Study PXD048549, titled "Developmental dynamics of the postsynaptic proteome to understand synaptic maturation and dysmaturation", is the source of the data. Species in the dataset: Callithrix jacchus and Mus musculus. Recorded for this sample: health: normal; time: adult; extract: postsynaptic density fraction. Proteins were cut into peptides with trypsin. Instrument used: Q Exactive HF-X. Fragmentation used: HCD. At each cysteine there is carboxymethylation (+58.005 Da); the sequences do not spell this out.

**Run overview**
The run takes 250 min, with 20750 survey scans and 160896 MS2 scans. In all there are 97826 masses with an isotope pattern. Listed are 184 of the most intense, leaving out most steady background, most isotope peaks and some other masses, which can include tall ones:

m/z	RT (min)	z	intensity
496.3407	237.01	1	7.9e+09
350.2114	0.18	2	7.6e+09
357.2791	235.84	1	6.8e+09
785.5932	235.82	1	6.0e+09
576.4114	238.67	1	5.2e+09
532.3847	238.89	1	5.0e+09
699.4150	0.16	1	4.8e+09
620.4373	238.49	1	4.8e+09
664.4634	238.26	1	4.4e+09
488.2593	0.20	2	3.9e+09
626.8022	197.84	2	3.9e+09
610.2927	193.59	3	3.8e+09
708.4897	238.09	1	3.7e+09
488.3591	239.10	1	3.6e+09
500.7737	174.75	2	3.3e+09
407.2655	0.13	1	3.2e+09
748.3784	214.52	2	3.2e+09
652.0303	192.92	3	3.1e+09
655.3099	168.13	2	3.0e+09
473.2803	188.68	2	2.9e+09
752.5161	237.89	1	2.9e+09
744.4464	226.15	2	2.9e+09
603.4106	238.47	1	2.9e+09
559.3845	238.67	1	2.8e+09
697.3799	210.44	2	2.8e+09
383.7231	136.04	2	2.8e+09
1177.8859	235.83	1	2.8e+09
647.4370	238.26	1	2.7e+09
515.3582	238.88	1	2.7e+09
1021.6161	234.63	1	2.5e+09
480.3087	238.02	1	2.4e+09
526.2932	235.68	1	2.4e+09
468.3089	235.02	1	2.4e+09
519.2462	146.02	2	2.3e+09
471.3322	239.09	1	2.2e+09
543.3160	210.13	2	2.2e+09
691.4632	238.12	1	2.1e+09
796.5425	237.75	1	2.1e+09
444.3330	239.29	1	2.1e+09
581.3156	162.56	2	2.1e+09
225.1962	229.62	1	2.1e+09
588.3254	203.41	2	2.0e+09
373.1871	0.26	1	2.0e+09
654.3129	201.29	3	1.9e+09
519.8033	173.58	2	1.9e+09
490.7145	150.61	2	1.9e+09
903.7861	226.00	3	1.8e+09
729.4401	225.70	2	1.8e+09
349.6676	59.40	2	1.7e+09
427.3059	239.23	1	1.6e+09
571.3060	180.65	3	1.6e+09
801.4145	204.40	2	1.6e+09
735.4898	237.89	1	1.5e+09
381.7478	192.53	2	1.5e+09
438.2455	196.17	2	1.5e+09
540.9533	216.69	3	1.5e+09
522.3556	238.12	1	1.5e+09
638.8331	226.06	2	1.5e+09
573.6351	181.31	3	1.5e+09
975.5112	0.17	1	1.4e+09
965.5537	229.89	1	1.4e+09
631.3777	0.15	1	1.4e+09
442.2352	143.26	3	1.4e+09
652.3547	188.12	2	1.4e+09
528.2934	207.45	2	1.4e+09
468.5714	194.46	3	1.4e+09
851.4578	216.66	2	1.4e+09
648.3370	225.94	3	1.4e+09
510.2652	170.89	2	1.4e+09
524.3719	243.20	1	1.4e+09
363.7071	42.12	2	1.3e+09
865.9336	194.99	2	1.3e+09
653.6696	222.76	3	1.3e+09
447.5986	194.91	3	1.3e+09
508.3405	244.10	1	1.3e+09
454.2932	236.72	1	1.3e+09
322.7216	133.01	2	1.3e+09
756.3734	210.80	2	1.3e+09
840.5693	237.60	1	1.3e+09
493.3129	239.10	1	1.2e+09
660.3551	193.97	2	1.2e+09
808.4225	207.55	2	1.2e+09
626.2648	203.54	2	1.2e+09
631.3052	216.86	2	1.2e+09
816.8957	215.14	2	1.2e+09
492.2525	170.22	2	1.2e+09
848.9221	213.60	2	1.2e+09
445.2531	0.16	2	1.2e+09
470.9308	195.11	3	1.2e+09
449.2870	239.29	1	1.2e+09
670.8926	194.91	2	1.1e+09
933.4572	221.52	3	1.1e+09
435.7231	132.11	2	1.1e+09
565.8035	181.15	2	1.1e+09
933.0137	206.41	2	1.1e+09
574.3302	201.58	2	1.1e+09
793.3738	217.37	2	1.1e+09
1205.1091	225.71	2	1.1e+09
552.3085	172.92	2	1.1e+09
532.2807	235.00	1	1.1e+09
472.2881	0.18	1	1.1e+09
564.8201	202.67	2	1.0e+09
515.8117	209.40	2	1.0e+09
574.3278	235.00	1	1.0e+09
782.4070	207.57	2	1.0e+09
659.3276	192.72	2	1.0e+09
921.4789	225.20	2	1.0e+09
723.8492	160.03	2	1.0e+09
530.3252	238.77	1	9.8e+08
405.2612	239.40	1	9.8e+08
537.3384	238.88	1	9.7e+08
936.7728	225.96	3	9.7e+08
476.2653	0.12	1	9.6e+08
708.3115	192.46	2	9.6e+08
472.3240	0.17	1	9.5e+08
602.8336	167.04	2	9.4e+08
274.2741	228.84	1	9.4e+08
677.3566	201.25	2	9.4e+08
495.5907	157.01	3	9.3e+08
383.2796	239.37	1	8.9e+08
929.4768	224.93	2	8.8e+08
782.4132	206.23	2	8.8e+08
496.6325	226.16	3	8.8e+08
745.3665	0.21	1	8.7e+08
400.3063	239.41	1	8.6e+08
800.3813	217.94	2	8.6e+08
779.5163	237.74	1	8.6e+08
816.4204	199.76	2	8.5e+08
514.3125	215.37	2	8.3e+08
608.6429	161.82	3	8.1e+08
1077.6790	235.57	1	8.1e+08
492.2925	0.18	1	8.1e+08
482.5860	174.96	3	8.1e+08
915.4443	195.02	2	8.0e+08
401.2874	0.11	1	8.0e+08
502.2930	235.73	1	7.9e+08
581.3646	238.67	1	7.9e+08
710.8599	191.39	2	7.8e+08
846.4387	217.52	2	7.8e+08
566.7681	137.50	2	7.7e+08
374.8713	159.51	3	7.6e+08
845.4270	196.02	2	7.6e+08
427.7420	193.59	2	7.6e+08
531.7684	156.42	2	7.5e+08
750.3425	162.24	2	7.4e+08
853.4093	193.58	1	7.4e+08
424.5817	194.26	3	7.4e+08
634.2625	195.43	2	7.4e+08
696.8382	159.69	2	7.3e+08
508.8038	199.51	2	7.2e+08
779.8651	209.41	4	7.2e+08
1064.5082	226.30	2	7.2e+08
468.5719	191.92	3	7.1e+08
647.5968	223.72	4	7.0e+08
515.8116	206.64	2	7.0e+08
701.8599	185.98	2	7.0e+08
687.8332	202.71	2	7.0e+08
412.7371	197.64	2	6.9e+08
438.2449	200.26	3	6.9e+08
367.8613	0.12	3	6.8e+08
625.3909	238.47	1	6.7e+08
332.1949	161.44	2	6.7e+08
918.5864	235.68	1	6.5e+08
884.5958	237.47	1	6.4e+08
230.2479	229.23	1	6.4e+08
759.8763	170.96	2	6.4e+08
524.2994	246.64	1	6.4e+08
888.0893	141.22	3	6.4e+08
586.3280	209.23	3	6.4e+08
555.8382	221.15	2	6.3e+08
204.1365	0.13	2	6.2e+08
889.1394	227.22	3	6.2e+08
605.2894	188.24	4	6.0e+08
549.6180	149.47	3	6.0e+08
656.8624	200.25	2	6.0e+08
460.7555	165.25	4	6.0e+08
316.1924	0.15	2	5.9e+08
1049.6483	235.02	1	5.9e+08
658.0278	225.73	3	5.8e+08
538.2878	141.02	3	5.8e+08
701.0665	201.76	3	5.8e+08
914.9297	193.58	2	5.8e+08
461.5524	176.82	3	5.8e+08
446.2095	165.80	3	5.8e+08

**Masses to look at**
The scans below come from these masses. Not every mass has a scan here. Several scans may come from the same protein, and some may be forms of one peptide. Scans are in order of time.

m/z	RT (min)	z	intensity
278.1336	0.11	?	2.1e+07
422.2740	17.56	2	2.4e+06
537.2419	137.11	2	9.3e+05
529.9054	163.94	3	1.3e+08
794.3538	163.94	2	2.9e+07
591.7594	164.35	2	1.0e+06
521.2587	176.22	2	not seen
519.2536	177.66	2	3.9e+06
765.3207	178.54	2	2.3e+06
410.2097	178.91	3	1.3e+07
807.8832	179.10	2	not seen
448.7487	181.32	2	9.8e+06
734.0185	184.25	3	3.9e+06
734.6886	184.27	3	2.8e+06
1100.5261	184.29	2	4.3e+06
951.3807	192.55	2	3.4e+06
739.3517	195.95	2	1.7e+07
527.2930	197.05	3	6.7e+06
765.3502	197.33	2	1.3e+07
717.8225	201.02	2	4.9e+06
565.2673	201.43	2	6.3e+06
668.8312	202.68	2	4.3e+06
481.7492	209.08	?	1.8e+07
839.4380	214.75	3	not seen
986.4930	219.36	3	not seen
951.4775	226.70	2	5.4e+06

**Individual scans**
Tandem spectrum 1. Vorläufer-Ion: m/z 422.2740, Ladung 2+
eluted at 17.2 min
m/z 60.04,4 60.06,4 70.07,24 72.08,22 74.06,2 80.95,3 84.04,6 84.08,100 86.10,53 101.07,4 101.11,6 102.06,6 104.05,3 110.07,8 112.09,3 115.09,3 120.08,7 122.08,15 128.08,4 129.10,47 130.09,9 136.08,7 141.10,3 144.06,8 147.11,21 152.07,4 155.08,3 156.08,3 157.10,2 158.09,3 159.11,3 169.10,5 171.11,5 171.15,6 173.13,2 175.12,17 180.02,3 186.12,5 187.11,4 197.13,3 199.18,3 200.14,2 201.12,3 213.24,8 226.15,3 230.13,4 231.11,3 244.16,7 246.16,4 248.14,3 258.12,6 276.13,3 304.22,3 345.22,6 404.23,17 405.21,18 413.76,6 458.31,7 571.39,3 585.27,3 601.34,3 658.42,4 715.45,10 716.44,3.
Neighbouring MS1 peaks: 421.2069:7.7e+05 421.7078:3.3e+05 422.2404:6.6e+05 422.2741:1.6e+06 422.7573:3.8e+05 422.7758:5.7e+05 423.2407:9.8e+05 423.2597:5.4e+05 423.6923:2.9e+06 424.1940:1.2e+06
Leading candidate: KGSLLVAR
Confidence: secure, 99%
From: Rab GDP dissociation inhibitor alpha (ATP6AP1, B0KWX0)
Fragment annotation: 175.12 y1, 246.16 y2, 345.22 y3, 458.31 y4, 571.39 y5, 658.42 y6, 715.45 y7, 186.12 b2, 158.09 y1-NH3, 169.10 b2-NH3, 101.11 a1, 413.76 precursor-NH3++, 60.04 imm(S), 72.08 imm(V), 84.08 imm(K-NH3), 86.10 imm(L/I), 112.09 imm(R-NH3)

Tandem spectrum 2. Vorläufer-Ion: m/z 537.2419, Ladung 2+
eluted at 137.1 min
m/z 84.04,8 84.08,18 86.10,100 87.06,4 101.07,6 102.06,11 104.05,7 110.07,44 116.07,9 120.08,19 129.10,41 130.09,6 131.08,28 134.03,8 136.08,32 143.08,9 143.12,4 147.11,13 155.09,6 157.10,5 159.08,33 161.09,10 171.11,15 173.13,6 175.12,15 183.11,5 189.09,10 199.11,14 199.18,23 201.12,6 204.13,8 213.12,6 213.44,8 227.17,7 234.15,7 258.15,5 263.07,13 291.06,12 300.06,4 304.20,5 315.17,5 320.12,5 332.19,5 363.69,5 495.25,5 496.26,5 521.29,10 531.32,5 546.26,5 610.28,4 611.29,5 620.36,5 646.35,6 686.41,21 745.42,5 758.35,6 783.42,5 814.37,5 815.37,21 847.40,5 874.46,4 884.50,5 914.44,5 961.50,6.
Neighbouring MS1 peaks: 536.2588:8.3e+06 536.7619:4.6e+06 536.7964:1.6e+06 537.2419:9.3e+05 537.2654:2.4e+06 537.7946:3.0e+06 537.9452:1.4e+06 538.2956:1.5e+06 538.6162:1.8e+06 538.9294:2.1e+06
Leading candidate: CEYVSSLSK
Confidence: favoured, 80%
From: Rab GDP dissociation inhibitor alpha (ATP6AP1, B0KWX0), if the peptide is right
Fragment annotation: 147.11 y1, 234.15 y2, 521.29 y5, 620.36 y6, 783.42 y7, 291.06 b2, 129.10 y1-H2O, 130.09 y1-NH3, 134.03 a1, 263.07 a2, 84.04 imm(E-H2O), 84.08 imm(K-NH3), 86.10 imm(L/I), 102.06 imm(E), 136.08 imm(Y)

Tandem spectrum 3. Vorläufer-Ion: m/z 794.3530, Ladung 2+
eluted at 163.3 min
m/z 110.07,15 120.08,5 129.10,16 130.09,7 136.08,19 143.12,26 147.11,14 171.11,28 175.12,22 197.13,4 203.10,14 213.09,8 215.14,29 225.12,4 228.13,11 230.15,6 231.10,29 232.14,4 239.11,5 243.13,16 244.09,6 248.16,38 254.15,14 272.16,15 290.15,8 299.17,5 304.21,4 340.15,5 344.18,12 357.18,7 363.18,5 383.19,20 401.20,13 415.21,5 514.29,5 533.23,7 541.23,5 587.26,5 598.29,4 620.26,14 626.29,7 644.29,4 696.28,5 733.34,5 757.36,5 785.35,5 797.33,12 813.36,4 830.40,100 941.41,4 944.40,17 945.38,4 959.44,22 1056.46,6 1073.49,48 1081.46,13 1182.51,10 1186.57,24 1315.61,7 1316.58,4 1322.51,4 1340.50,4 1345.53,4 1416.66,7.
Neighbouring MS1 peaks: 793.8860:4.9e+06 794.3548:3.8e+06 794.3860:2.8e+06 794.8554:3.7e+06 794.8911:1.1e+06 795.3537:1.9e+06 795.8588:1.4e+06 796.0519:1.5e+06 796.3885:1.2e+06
Leading candidate: EIYTHFTCATDTK
Confidence: secure, 99%
From: G protein subunit alpha i1 (GNAI1, F7IEH0) (or a close relative)
Fragment annotation: 147.11 y1, 248.16 y2, 363.18 y3, 696.28 y6, 797.33 y7, 944.40 y8, 1081.46 y9, 541.23 y9++, 1182.51 y10, 243.13 b2, 644.29 b5, 129.10 y1-H2O, 130.09 y1-NH3, 230.15 y2-H2O, 225.12 b2-H2O, 626.29 b5-H2O, 215.14 a2, 785.35 precursor-H2O++, 110.07 imm(H), 120.08 imm(F), 136.08 imm(Y)
Probably mixed in: AVTELNEPLSNEDR (2+), giving 171.11 b2, 175.12 y1, 272.16 b3, 290.15 y2, 401.20 b4, 514.29 b5, 533.23 y4, 620.26 y5, 830.40 y7, 959.44 y8, 1073.49 y9, 1186.57 y10, 1315.61 y11, 1416.66 y12

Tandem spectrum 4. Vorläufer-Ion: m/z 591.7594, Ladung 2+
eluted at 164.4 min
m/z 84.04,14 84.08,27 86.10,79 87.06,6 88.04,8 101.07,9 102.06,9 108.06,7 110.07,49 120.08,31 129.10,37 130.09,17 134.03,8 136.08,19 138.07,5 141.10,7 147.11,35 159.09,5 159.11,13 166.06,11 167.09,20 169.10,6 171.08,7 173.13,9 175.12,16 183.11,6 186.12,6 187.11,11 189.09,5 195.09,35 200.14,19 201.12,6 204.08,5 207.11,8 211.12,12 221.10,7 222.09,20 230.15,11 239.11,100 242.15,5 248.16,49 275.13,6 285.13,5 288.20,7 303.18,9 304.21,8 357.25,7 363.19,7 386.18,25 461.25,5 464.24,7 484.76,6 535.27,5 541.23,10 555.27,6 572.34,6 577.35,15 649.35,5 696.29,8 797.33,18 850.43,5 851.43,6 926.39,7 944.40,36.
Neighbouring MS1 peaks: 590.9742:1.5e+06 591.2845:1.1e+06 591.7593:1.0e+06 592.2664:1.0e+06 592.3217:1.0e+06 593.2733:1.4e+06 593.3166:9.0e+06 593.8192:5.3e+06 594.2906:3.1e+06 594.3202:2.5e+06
Relative to scan 3, this peptide measures about 405.19 Da lighter. Shared peaks include scan 3's y1, y2, y3, y6, y7, y8 and y9++. Moved by the same mass: that scan's b5 to 239.11 (b2 here).
Leading candidate: THFTCATDTK
Confidence: secure, 99%
From: G protein subunit alpha i1 (GNAI1, F7IEH0) (or a close relative)
Fragment annotation: 147.11 y1, 248.16 y2, 363.19 y3, 464.24 y4, 535.27 y5, 696.29 y6, 797.33 y7, 944.40 y8, 541.23 y9++, 239.11 b2, 386.18 b3, 129.10 y1-H2O, 130.09 y1-NH3, 230.15 y2-H2O, 926.39 y8-H2O, 221.10 b2-H2O, 211.12 a2, 285.13 int HF, 84.08 imm(K-NH3), 88.04 imm(D), 110.07 imm(H), 120.08 imm(F)

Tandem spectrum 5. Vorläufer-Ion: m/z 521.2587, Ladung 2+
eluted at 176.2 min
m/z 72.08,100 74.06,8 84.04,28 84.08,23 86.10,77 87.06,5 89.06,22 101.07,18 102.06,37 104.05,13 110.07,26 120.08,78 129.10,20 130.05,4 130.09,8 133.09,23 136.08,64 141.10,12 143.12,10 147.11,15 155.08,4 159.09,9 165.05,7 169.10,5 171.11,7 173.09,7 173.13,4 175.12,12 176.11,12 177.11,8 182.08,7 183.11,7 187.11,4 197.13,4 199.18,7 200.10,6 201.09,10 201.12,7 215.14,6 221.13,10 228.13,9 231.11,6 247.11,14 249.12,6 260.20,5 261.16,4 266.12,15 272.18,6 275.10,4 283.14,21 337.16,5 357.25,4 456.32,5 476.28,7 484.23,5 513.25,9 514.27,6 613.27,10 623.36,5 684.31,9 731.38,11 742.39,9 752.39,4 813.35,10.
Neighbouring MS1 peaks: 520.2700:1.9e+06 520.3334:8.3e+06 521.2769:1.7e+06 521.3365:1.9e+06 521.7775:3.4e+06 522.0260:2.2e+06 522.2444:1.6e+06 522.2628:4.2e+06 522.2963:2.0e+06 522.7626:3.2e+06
Leading candidate: YFGGCPVIK
Confidence: probable, 95%
From: ATP-dependent RNA helicase DHX30 (DHX30, A0A8J8XMC3)
Fragment annotation: 147.11 y1, 260.20 y2, 456.32 y4, 731.38 y7, 129.10 y1-H2O, 130.09 y1-NH3, 283.14 a2, 197.13 int PV, 72.08 imm(V), 84.08 imm(K-NH3), 86.10 imm(L/I), 120.08 imm(F), 136.08 imm(Y)

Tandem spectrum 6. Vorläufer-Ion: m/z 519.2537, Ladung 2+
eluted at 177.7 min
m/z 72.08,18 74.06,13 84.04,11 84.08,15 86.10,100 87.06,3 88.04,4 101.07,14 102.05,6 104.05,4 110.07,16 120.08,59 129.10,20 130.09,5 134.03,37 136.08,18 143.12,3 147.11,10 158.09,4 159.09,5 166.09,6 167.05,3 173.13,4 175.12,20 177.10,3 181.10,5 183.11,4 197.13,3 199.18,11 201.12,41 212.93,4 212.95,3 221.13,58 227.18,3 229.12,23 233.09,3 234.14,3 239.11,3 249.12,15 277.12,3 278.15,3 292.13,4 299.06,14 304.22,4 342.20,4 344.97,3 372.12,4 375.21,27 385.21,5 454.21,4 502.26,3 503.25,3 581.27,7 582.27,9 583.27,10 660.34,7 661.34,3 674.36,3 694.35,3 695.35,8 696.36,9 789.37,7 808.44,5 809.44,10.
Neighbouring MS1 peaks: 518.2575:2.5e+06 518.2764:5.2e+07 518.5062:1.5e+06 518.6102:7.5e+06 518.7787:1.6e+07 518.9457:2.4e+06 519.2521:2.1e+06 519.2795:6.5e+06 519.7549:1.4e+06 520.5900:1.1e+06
Leading candidate: TFEGIDPMK
Confidence: secure, 99%
From: a variant or close relative of Rab GDP dissociation inhibitor alpha (ATP6AP1, B0KWX0)
Fragment annotation: 147.11 y1, 278.15 y2, 375.21 y3, 660.34 y6, 789.37 y7, 249.12 b2, 129.10 y1-H2O, 130.09 y1-NH3, 74.06 a1, 221.13 a2, 201.12 int ID-CO, 229.12 int ID, 277.12 int FE, 84.04 imm(E-H2O), 84.08 imm(K-NH3), 86.10 imm(L/I), 88.04 imm(D), 102.05 imm(E), 104.05 imm(M), 120.08 imm(F)

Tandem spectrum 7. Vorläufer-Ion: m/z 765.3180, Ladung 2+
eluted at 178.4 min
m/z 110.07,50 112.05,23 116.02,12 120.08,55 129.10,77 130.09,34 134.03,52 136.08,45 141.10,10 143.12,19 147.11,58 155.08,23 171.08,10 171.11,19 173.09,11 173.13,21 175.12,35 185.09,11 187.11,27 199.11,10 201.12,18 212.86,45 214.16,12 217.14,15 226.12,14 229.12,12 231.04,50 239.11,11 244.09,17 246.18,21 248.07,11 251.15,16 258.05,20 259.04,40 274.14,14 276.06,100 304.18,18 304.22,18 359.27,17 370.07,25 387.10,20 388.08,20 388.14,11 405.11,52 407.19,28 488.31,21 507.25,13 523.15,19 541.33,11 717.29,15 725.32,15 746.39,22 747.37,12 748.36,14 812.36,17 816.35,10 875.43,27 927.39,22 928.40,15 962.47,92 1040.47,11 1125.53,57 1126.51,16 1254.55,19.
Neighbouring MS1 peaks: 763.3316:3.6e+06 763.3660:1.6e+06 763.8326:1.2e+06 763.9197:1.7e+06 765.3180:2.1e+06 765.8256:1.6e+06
Leading candidate: CNEYSEEEELVK
Confidence: secure, 99%
From: ATP-dependent RNA helicase DHX30 (DHX30, A0A8J8XMC3)
Fragment annotation: 147.11 y1, 246.18 y2, 359.27 y3, 488.31 y4, 746.39 y6, 875.43 y7, 962.47 y8, 1125.53 y9, 276.06 b2, 405.11 b3, 129.10 y1-H2O, 130.09 y1-NH3, 258.05 b2-H2O, 259.04 b2-NH3, 387.10 b3-H2O, 388.08 b3-NH3, 134.03 a1, 248.07 a2, 244.09 int NE, 388.14 int EEE, 136.08 imm(Y)

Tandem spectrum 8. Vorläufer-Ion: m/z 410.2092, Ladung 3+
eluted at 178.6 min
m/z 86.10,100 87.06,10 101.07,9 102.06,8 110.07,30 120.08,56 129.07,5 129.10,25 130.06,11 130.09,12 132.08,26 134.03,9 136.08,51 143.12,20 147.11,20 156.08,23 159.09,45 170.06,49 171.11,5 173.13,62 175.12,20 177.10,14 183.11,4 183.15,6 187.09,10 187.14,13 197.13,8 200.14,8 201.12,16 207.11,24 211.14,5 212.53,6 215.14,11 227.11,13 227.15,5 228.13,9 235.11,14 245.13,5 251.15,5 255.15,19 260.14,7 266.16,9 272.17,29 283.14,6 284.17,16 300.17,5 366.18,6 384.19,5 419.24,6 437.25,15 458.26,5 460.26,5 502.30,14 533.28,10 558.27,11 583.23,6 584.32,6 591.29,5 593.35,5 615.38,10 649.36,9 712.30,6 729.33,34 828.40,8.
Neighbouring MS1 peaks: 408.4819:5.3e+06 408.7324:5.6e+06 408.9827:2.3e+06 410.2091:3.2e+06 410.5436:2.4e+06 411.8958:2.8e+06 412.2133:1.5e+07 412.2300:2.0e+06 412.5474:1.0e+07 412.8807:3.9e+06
Leading candidate: WITVGNCLHK
Confidence: secure, 99%
From: Transmembrane protein 11, mitochondrial (Tmem11, Q8BK08, Mus musculus)
Fragment annotation: 147.11 y1, 284.17 y2, 558.27 y4, 729.33 y6, 828.40 y7, 300.17 b2, 129.10 y1-H2O, 130.09 y1-NH3, 266.16 y2-H2O, 712.30 y6-NH3, 272.17 a2, 86.10 imm(L/I), 87.06 imm(N), 110.07 imm(H), 159.09 imm(W)

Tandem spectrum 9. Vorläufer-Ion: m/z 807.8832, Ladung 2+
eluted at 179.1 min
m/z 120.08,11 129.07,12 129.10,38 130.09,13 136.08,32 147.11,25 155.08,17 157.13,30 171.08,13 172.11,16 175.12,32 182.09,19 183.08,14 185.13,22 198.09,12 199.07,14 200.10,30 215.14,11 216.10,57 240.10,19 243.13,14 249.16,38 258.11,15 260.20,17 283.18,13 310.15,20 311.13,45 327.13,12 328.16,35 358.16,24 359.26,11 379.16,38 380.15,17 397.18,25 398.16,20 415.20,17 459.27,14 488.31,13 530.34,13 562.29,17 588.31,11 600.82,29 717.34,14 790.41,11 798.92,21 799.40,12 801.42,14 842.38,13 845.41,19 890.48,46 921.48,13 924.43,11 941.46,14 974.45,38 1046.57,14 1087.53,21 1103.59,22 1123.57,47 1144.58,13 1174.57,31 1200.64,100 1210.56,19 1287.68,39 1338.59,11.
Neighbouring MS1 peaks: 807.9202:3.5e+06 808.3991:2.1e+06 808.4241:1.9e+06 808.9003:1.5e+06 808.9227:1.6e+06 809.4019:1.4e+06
Leading candidate: YIQCQFEDLNKR
Confidence: uncertain, 60%
From: G protein subunit alpha i1 (GNAI1, F7IEH0), if the peptide is right
Fragment annotation: 175.12 y1, 530.34 y4, 921.48 y7, 1210.56 y9, 1338.59 y10, 717.34 y11-H2O++, 249.16 a2, 120.08 imm(F), 136.08 imm(Y)

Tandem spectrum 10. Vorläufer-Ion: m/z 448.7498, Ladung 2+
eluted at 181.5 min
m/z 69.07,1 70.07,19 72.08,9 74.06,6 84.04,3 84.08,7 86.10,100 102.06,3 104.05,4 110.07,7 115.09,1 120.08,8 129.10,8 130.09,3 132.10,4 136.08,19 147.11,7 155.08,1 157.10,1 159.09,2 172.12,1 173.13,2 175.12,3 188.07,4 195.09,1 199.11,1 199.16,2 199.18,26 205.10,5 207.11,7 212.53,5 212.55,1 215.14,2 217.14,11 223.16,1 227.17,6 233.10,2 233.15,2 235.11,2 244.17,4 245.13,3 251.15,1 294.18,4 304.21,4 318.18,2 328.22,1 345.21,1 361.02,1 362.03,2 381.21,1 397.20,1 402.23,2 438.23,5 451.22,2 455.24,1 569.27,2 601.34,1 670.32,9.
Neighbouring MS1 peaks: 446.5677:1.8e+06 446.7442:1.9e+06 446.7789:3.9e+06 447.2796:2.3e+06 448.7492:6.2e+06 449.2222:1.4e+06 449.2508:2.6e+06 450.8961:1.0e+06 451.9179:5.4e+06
Leading candidate: LLTMGSFK
Confidence: secure, 99%
From: Voltage-dependent calcium channel subunit alpha-2/delta-3 (Cacna2d3, Q9Z1L5, Mus musculus)
Fragment annotation: 147.11 y1, 294.18 y2, 381.21 y3, 438.23 y4, 569.27 y5, 670.32 y6, 227.17 b2, 328.22 b3, 129.10 y1-H2O, 130.09 y1-NH3, 199.18 a2, 207.11 int SF-CO, 215.14 int LT, 233.10 int TM, 235.11 int SF, 74.06 imm(T), 84.08 imm(K-NH3), 86.10 imm(L/I), 104.05 imm(M), 120.08 imm(F)

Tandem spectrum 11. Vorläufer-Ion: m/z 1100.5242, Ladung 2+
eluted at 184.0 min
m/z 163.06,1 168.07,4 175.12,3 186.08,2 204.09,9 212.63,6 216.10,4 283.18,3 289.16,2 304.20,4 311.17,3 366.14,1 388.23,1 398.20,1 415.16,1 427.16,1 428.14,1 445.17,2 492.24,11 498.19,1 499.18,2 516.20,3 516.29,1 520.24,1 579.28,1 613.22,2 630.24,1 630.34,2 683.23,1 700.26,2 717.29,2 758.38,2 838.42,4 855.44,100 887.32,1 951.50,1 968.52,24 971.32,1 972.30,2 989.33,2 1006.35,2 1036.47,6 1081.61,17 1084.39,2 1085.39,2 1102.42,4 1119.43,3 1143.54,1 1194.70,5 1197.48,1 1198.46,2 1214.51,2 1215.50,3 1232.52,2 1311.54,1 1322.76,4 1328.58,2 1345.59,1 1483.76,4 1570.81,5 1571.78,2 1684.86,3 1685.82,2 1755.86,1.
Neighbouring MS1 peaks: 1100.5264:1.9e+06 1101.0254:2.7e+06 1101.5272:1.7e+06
Leading candidate: NTNDANSCQIIIPQNQVNR
Confidence: secure, 99%
From: Rab GDP dissociation inhibitor alpha (ATP6AP1, B0KWX0) (or a close relative)
Fragment annotation: 175.12 y1, 289.16 y2, 388.23 y3, 516.29 y4, 630.34 y5, 758.38 y6, 855.44 y7, 968.52 y8, 1081.61 y9, 1194.70 y10, 1322.76 y11, 1483.76 y12, 1570.81 y13, 1684.86 y14, 1755.86 y15, 216.10 b2, 445.17 b4, 516.20 b5, 630.24 b6, 717.29 b7, 1006.35 b9, 1119.43 b10, 1232.52 b11, 1345.59 b12, 838.42 y7-NH3, 951.50 y8-NH3, 427.16 b4-H2O, 428.14 b4-NH3, 498.19 b5-H2O, 499.18 b5-NH3, 613.22 b6-NH3, 700.26 b7-NH3, 989.33 b9-NH3, 1102.42 b10-NH3, 1214.51 b11-H2O, 1215.50 b11-NH3, 1328.58 b12-NH3, 415.16 int NDAN

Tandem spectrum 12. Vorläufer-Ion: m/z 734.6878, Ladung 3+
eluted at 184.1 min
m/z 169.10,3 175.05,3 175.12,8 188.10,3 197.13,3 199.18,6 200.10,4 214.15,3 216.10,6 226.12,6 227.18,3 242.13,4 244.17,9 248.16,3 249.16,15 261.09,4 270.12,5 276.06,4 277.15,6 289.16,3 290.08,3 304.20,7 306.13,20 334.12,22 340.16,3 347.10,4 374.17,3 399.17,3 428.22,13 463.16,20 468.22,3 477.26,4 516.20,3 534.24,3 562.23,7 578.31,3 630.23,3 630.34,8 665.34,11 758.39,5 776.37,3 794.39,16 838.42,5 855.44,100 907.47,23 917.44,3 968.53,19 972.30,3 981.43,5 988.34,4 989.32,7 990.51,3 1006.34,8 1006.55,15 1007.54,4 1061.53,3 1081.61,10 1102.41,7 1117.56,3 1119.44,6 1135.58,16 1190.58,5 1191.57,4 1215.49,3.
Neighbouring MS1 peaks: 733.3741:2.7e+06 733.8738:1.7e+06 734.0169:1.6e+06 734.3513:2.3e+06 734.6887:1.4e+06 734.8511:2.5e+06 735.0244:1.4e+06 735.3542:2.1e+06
Leading candidate: NTNDANSCQIIIPQNQVNR selected as M+2
Confidence: secure, 99%
From: Rab GDP dissociation inhibitor alpha (ATP6AP1, B0KWX0) (or a close relative)
Fragment annotation: 175.12 y1, 289.16 y2, 758.39 y6, 855.44 y7, 428.22 y7++, 968.53 y8, 1081.61 y9, 216.10 b2, 516.20 b5, 1119.44 b10, 838.42 y7-NH3, 988.34 b9-H2O, 989.32 b9-NH3, 1102.41 b10-NH3, 1215.49 b11-NH3, 188.10 a2, 199.18 int II-CO, 226.12 int PQ, 227.18 int II, 290.08 int CQ, 340.16 int PQN, 468.22 int PQNQ

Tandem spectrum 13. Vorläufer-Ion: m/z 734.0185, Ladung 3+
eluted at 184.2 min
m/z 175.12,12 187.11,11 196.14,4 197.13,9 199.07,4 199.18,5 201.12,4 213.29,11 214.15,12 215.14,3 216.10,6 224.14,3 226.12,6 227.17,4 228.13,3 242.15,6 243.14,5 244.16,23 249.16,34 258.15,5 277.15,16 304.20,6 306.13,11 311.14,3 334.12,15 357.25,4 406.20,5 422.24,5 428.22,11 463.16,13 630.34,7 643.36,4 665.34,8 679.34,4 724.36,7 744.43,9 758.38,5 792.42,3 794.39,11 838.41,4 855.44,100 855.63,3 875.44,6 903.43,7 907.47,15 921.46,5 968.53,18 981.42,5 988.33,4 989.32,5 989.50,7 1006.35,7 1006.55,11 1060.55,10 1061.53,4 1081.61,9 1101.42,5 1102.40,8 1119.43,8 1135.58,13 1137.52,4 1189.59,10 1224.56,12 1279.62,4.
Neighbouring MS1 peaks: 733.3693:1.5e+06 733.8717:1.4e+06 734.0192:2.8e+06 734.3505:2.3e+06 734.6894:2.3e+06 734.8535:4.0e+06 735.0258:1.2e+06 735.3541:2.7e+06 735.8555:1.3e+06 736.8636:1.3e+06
The same neutral mass as scan 11, in a different charge state and at about the same time. Shared peaks include that scan's b2, b9, b10, y1, y7, y8 and y9.
Leading candidate: NTNDANSCQIIIPQNQVNR
Confidence: probable, 90%
From: Rab GDP dissociation inhibitor alpha (ATP6AP1, B0KWX0) (or a close relative)
Fragment annotation: 175.12 y1, 855.44 y7, 428.22 y7++, 968.53 y8, 1081.61 y9, 216.10 b2, 1006.35 b9, 1119.43 b10, 838.41 y7-NH3, 199.07 b2-NH3, 988.33 b9-H2O, 989.32 b9-NH3, 1101.42 b10-H2O, 1102.40 b10-NH3

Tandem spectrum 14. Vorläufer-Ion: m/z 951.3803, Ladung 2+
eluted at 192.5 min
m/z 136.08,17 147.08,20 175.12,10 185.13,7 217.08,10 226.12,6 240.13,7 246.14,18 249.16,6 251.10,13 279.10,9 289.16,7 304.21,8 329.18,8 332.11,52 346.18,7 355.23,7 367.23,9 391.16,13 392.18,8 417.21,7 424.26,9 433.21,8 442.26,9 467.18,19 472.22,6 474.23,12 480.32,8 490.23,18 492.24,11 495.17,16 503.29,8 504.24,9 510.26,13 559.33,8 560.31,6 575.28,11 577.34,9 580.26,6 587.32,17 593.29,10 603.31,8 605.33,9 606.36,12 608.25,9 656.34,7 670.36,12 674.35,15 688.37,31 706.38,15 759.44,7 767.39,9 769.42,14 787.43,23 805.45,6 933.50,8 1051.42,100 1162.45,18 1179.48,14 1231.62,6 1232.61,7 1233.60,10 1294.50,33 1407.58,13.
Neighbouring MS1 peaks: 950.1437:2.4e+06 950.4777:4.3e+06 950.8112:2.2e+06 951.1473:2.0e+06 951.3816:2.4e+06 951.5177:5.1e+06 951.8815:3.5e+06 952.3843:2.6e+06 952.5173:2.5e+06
Leading candidate: TDDYLDQPCCETINR
Confidence: secure, 99%
From: a variant or close relative of Rab GDP dissociation inhibitor alpha (ATP6AP1, B0KWX0)
Fragment annotation: 175.12 y1, 289.16 y2, 503.29 y4, 1051.42 y8, 1179.48 y9, 1294.50 y10, 1407.58 y11, 217.08 b2, 332.11 b3, 495.17 b4, 608.25 b5, 1162.45 y9-NH3, 467.18 a4, 580.26 a5, 329.18 int TIN, 392.18 int DYL, 136.08 imm(Y)

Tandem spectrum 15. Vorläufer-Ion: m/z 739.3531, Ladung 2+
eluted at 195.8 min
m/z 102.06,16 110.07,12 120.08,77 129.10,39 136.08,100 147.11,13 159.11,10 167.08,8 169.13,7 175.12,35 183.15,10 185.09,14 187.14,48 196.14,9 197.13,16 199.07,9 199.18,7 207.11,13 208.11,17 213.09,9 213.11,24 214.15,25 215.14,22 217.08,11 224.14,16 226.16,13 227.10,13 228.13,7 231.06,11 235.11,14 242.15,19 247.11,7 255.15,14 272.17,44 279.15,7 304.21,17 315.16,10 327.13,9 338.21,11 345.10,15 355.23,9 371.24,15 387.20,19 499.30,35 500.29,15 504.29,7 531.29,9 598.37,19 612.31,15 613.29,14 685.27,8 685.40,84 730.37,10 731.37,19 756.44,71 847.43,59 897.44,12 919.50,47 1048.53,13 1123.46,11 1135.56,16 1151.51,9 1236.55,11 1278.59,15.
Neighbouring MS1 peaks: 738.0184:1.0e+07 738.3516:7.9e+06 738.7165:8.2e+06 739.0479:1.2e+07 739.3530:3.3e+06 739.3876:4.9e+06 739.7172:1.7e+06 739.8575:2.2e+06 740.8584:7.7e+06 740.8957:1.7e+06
Leading candidate: QLICDPSYIPDR
Confidence: probable, 95%
From: Rab GDP dissociation inhibitor alpha (ATP6AP1, B0KWX0)
Fragment annotation: 175.12 y1, 387.20 y3, 847.43 y7, 1123.46 y9, 1236.55 y10, 242.15 b2, 355.23 b3, 224.14 b2-H2O, 338.21 b3-NH3, 214.15 a2, 136.08 imm(Y)
Probably mixed in: QPAPKPEPSFSEYASVQVPR (3+), giving 272.17 y2, 371.24 y3, 499.30 y4, 685.40 y6, 756.44 y7, 919.50 y8, 1048.53 y9

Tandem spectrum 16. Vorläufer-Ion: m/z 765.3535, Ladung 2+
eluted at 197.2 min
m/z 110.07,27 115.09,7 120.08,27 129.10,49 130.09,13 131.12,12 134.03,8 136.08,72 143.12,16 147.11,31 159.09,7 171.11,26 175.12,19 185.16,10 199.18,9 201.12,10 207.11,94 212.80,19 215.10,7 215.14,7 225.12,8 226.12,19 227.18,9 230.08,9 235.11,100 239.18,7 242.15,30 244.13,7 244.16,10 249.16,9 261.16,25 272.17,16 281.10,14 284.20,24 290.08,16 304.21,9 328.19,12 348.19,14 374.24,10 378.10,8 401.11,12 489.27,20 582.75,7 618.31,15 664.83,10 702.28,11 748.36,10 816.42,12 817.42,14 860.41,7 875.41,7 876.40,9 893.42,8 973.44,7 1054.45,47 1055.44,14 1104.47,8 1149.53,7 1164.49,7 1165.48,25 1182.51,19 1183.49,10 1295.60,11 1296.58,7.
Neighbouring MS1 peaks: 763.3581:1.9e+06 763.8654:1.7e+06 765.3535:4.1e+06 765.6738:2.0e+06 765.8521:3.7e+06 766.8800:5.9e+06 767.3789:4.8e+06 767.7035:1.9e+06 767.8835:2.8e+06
Leading candidate: AYIQCQFEDLNK
Confidence: secure, 99%
From: G protein subunit alpha i1 (GNAI1, F7IEH0)
Fragment annotation: 147.11 y1, 261.16 y2, 374.24 y3, 489.27 y4, 618.31 y5, 893.42 y7, 1054.45 y8, 1182.51 y9, 1295.60 y10, 235.11 b2, 348.19 b3, 129.10 y1-H2O, 130.09 y1-NH3, 244.13 y2-NH3, 748.36 y6-NH3, 876.40 y7-NH3, 1164.49 y9-H2O, 1165.48 y9-NH3, 582.75 y9-H2O++, 207.11 a2, 242.15 int IQ, 290.08 int QC, 120.08 imm(F), 136.08 imm(Y)

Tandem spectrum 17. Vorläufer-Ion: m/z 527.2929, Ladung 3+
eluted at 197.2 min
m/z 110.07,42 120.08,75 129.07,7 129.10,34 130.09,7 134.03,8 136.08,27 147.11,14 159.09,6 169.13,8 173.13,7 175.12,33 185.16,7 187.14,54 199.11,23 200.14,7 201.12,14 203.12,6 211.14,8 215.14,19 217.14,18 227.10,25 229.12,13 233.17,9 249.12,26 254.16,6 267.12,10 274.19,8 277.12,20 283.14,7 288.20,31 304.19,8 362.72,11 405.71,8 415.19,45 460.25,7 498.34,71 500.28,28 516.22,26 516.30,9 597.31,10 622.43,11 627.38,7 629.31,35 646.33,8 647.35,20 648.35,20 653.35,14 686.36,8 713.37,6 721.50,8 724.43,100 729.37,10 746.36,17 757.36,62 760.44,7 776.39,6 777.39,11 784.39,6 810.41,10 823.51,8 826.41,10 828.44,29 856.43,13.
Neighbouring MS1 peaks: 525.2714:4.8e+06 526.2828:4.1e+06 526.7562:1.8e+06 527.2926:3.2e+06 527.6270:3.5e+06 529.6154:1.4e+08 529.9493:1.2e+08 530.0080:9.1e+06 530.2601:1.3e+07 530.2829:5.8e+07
Leading candidate: RPCTIQVPEPILR
Confidence: secure, 99%
From: ATP-dependent RNA helicase DHX30 (DHX30, A0A8J8XMC3)
Fragment annotation: 175.12 y1, 288.20 y2, 498.34 y4, 627.38 y5, 724.43 y6, 362.72 y6++, 823.51 y7, 254.16 b2, 516.22 b4, 629.31 b5, 757.36 b6, 856.43 b7, 729.37 a6, 828.44 a7

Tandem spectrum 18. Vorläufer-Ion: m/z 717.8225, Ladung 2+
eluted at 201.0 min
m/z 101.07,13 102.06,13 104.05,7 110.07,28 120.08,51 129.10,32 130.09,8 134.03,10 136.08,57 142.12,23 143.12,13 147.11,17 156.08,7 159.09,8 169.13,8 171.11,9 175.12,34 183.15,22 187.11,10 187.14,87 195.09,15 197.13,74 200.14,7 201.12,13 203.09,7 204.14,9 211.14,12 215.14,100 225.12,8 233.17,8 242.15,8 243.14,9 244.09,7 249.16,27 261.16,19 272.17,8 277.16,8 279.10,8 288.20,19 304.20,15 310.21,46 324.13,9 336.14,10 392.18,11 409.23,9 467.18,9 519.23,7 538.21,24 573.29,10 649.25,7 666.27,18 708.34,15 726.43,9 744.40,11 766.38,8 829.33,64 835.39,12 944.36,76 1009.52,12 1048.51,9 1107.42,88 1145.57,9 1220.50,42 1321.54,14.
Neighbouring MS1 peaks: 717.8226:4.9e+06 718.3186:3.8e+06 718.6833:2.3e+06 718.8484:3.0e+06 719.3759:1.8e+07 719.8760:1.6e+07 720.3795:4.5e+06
Leading candidate: ITLYDYQAMCR
Confidence: secure, 99%
From: Voltage-dependent calcium channel subunit alpha-2/delta-3 (Cacna2d3, Q9Z1L5, Mus musculus)
Fragment annotation: 175.12 y1, 336.14 y2, 467.18 y3, 538.21 y4, 666.27 y5, 829.33 y6, 944.36 y7, 1107.42 y8, 1220.50 y9, 1321.54 y10, 215.14 b2, 649.25 y5-NH3, 197.13 b2-H2O, 310.21 b3-H2O, 187.14 a2, 203.09 int AM, 249.16 int LY-CO, 277.16 int LY, 279.10 int YD, 392.18 int LYD, 101.07 imm(Q), 104.05 imm(M), 136.08 imm(Y)

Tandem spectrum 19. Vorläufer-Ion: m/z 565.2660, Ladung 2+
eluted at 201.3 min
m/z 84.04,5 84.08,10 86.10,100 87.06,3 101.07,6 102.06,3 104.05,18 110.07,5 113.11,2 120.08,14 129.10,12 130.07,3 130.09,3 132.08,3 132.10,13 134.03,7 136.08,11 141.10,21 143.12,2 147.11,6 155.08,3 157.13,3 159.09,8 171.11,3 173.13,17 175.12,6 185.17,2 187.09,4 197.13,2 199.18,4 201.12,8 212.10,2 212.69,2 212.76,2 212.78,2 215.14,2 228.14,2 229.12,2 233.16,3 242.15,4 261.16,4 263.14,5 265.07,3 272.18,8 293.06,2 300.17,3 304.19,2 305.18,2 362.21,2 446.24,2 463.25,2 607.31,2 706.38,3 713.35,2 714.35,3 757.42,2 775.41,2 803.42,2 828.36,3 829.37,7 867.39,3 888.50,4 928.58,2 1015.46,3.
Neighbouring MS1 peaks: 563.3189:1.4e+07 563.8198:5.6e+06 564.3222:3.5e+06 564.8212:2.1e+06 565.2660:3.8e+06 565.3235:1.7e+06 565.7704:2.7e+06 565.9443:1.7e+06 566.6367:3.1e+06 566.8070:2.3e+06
Leading candidate: KSDIYVCMI
Confidence: uncertain, 50%
From: Rab GDP dissociation inhibitor alpha (ATP6AP1, B0KWX0) (or a close relative), if the peptide is right
Fragment annotation: 132.10 y1, 263.14 y2, 607.31 b5, 706.38 b6, 867.39 b7, 84.08 imm(K-NH3), 86.10 imm(L/I), 104.05 imm(M), 136.08 imm(Y)

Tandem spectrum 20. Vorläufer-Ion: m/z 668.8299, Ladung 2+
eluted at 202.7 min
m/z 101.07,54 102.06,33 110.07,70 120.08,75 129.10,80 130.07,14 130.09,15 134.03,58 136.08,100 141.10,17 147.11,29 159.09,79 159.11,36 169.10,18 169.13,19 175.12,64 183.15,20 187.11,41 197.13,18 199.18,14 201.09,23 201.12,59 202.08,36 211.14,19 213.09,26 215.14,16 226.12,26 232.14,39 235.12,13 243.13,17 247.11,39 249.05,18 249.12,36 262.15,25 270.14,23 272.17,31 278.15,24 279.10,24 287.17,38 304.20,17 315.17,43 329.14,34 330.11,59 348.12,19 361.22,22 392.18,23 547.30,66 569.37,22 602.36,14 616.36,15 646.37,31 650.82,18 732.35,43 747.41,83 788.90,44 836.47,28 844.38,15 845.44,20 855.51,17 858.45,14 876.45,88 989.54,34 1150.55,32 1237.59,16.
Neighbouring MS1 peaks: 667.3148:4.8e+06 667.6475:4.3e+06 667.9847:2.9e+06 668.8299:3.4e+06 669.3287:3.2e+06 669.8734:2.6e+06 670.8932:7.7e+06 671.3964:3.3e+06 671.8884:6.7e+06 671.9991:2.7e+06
Leading candidate: VSCLETVWVSR
Confidence: secure, 99%
From: ATP-dependent RNA helicase DHX30 (DHX30, A0A8J8XMC3)
Fragment annotation: 175.12 y1, 262.15 y2, 361.22 y3, 547.30 y4, 646.37 y5, 747.41 y6, 876.45 y7, 989.54 y8, 1150.55 y9, 1237.59 y10, 187.11 b2, 348.12 b3, 858.45 y7-H2O, 169.10 b2-H2O, 330.11 b3-H2O, 159.11 a2, 102.06 imm(E), 159.09 imm(W)

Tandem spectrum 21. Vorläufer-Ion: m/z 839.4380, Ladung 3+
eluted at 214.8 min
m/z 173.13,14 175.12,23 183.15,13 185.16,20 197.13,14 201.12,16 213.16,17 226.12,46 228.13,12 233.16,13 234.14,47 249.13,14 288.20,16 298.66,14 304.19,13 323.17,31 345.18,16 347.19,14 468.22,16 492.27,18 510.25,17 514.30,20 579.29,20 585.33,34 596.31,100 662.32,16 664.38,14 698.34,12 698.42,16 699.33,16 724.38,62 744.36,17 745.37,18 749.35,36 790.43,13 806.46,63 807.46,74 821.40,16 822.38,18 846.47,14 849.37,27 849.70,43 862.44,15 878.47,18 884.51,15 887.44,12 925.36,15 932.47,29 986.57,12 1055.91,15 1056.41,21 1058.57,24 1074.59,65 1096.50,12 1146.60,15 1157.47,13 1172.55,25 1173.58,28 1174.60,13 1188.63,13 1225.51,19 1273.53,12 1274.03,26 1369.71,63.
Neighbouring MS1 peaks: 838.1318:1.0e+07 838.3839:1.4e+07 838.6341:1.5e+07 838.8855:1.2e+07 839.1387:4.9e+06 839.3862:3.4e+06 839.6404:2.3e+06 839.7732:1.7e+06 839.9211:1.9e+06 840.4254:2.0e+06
Leading candidate: KIETFLNHYPVDSSWIAPELR selected as M+1
Confidence: secure, 99%
From: ATP-dependent RNA helicase DHX30 (DHX30, A0A8J8XMC3)
Fragment annotation: 175.12 y1, 288.20 y2, 514.30 y4, 585.33 y5, 698.42 y6, 1058.57 y9, 1173.58 y10, 1369.71 y12, 846.47 b7, 492.27 b8++, 1146.60 b9

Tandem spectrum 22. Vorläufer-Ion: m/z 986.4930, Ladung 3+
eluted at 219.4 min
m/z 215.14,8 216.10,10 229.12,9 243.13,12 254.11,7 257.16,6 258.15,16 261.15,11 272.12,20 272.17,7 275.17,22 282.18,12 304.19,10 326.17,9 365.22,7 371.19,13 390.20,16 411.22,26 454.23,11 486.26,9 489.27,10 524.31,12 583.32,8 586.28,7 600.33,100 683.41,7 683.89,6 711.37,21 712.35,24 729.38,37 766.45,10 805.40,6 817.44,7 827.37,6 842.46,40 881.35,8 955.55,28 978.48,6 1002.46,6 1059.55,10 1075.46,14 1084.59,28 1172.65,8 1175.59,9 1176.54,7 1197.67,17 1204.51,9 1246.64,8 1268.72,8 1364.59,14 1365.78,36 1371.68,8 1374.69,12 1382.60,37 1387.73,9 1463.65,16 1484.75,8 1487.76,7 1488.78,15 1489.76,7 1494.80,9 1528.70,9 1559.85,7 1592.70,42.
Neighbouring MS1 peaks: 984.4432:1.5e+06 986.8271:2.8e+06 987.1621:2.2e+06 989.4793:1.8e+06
Leading candidate: STTVETM[Oxidation]DPEKEVEPALELLEPIDQK
Confidence: secure, 99%
From: Rab GDP dissociation inhibitor alpha (ATP6AP1, B0KWX0)
Fragment annotation: 275.17 y2, 390.20 y3, 600.33 y5, 729.38 y6, 842.46 y7, 955.55 y8, 1084.59 y9, 1197.67 y10, 1268.72 y11, 1494.80 y13, 881.35 b8, 1364.59 b12, 1463.65 b13, 1592.70 b14, 257.16 y2-H2O, 258.15 y2-NH3, 486.26 y4-NH3, 711.37 y6-H2O, 712.35 y6-NH3, 272.12 b3-H2O, 371.19 b4-H2O, 1528.70 b14-CH4SO, 215.14 int LE-CO, 229.12 int VE, 243.13 int LE, 282.18 int PAL, 326.17 int VEP, 411.22 int EPAL, 454.23 int PIDQ, 524.31 int PALEL

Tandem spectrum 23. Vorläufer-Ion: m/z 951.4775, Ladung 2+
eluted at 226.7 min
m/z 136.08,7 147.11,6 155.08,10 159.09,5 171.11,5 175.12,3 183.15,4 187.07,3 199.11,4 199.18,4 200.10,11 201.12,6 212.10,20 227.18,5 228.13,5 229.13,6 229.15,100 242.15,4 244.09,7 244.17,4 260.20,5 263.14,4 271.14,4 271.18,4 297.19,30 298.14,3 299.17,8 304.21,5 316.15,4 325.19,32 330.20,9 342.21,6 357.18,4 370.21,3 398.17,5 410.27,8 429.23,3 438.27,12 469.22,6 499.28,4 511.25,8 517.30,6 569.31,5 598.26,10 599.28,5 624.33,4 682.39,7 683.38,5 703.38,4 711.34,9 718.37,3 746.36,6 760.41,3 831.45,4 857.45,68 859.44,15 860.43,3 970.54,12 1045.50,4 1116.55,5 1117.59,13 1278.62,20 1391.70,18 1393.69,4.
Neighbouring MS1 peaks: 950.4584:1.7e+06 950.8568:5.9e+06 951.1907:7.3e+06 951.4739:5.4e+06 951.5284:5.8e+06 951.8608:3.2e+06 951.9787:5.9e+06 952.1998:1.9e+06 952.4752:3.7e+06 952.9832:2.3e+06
Leading candidate: GEPGGILCFLPGWQEIK
Confidence: secure, 99%
From: ATP-dependent RNA helicase DHX30 (DHX30, A0A8J8XMC3)
Fragment annotation: 147.11 y1, 260.20 y2, 517.30 y4, 703.38 y5, 760.41 y6, 857.45 y7, 970.54 y8, 1117.59 y9, 1278.62 y10, 1391.70 y11, 187.07 b2, 398.17 b5, 511.25 b6, 624.33 b7, 1045.50 b10, 499.28 y4-H2O, 212.10 int PGG, 228.13 int GGI, 325.19 int PGGI, 438.27 int PGGIL, 469.22 int PGWQ, 598.26 int PGWQE, 711.34 int PGWQEI, 159.09 imm(W)

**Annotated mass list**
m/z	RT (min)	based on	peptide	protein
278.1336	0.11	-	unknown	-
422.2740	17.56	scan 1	KGSLLVAR	ATP6AP1
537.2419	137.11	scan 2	CEYVSSLSK (uncertain)	ATP6AP1, if the peptide is right
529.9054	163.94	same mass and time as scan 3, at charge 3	EIYTHFTCATDTK	GNAI1 (or a close relative)
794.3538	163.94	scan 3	EIYTHFTCATDTK	GNAI1 (or a close relative)
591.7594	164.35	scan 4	THFTCATDTK	GNAI1 (or a close relative)
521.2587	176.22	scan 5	YFGGCPVIK	DHX30
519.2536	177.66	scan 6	TFEGIDPMK	a variant or close relative of ATP6AP1
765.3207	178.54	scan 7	CNEYSEEEELVK	DHX30
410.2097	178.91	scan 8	WITVGNCLHK	Tmem11
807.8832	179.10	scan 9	YIQCQFEDLNKR (uncertain)	GNAI1, if the peptide is right
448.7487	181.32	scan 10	LLTMGSFK	Cacna2d3
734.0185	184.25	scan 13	NTNDANSCQIIIPQNQVNR	ATP6AP1 (or a close relative)
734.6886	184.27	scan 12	NTNDANSCQIIIPQNQVNR selected as M+2	ATP6AP1 (or a close relative)
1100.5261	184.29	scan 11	NTNDANSCQIIIPQNQVNR	ATP6AP1 (or a close relative)
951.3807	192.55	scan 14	TDDYLDQPCCETINR	a variant or close relative of ATP6AP1
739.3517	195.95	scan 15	QLICDPSYIPDR	ATP6AP1
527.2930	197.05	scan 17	RPCTIQVPEPILR	DHX30
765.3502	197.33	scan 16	AYIQCQFEDLNK	GNAI1
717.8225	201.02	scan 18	ITLYDYQAMCR	Cacna2d3
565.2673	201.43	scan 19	KSDIYVCMI (uncertain)	ATP6AP1 (or a close relative), if the peptide is right
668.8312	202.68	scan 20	VSCLETVWVSR	DHX30
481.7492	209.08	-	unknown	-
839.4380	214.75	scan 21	KIETFLNHYPVDSSWIAPELR selected as M+1	DHX30
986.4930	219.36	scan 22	STTVETM[Oxidation]DPEKEVEPALELLEPIDQK	ATP6AP1
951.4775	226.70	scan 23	GEPGGILCFLPGWQEIK	DHX30

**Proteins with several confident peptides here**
- Scans 1, 6, 11, 12, 13, 14, 15 and 22: 6 peptides of Rab GDP dissociation inhibitor alpha (ATP6AP1, B0KWX0) or of its close relatives. Scans 2 and 19 may belong here too.
- Scans 3, 4 and 16: 3 peptides of G protein subunit alpha i1 (GNAI1, F7IEH0). These scans cover residues 301-312 and 318-330 of its 354 residues. 2 of the peptides could also come from a close relative. Scan 9 may belong here too.
- Scans 5, 7, 17, 20, 21 and 23: 6 peptides of ATP-dependent RNA helicase DHX30 (DHX30, A0A8J8XMC3). These scans cover residues 367-400, 625-633, 689-705, 786-796 and 1028-1039 of its 1217 residues.
- Scans 10 and 18: 2 peptides of Voltage-dependent calcium channel subunit alpha-2/delta-3 (Cacna2d3, Q9Z1L5, Mus musculus). These scans cover residues 889-896 and 898-908 of its 1091 residues.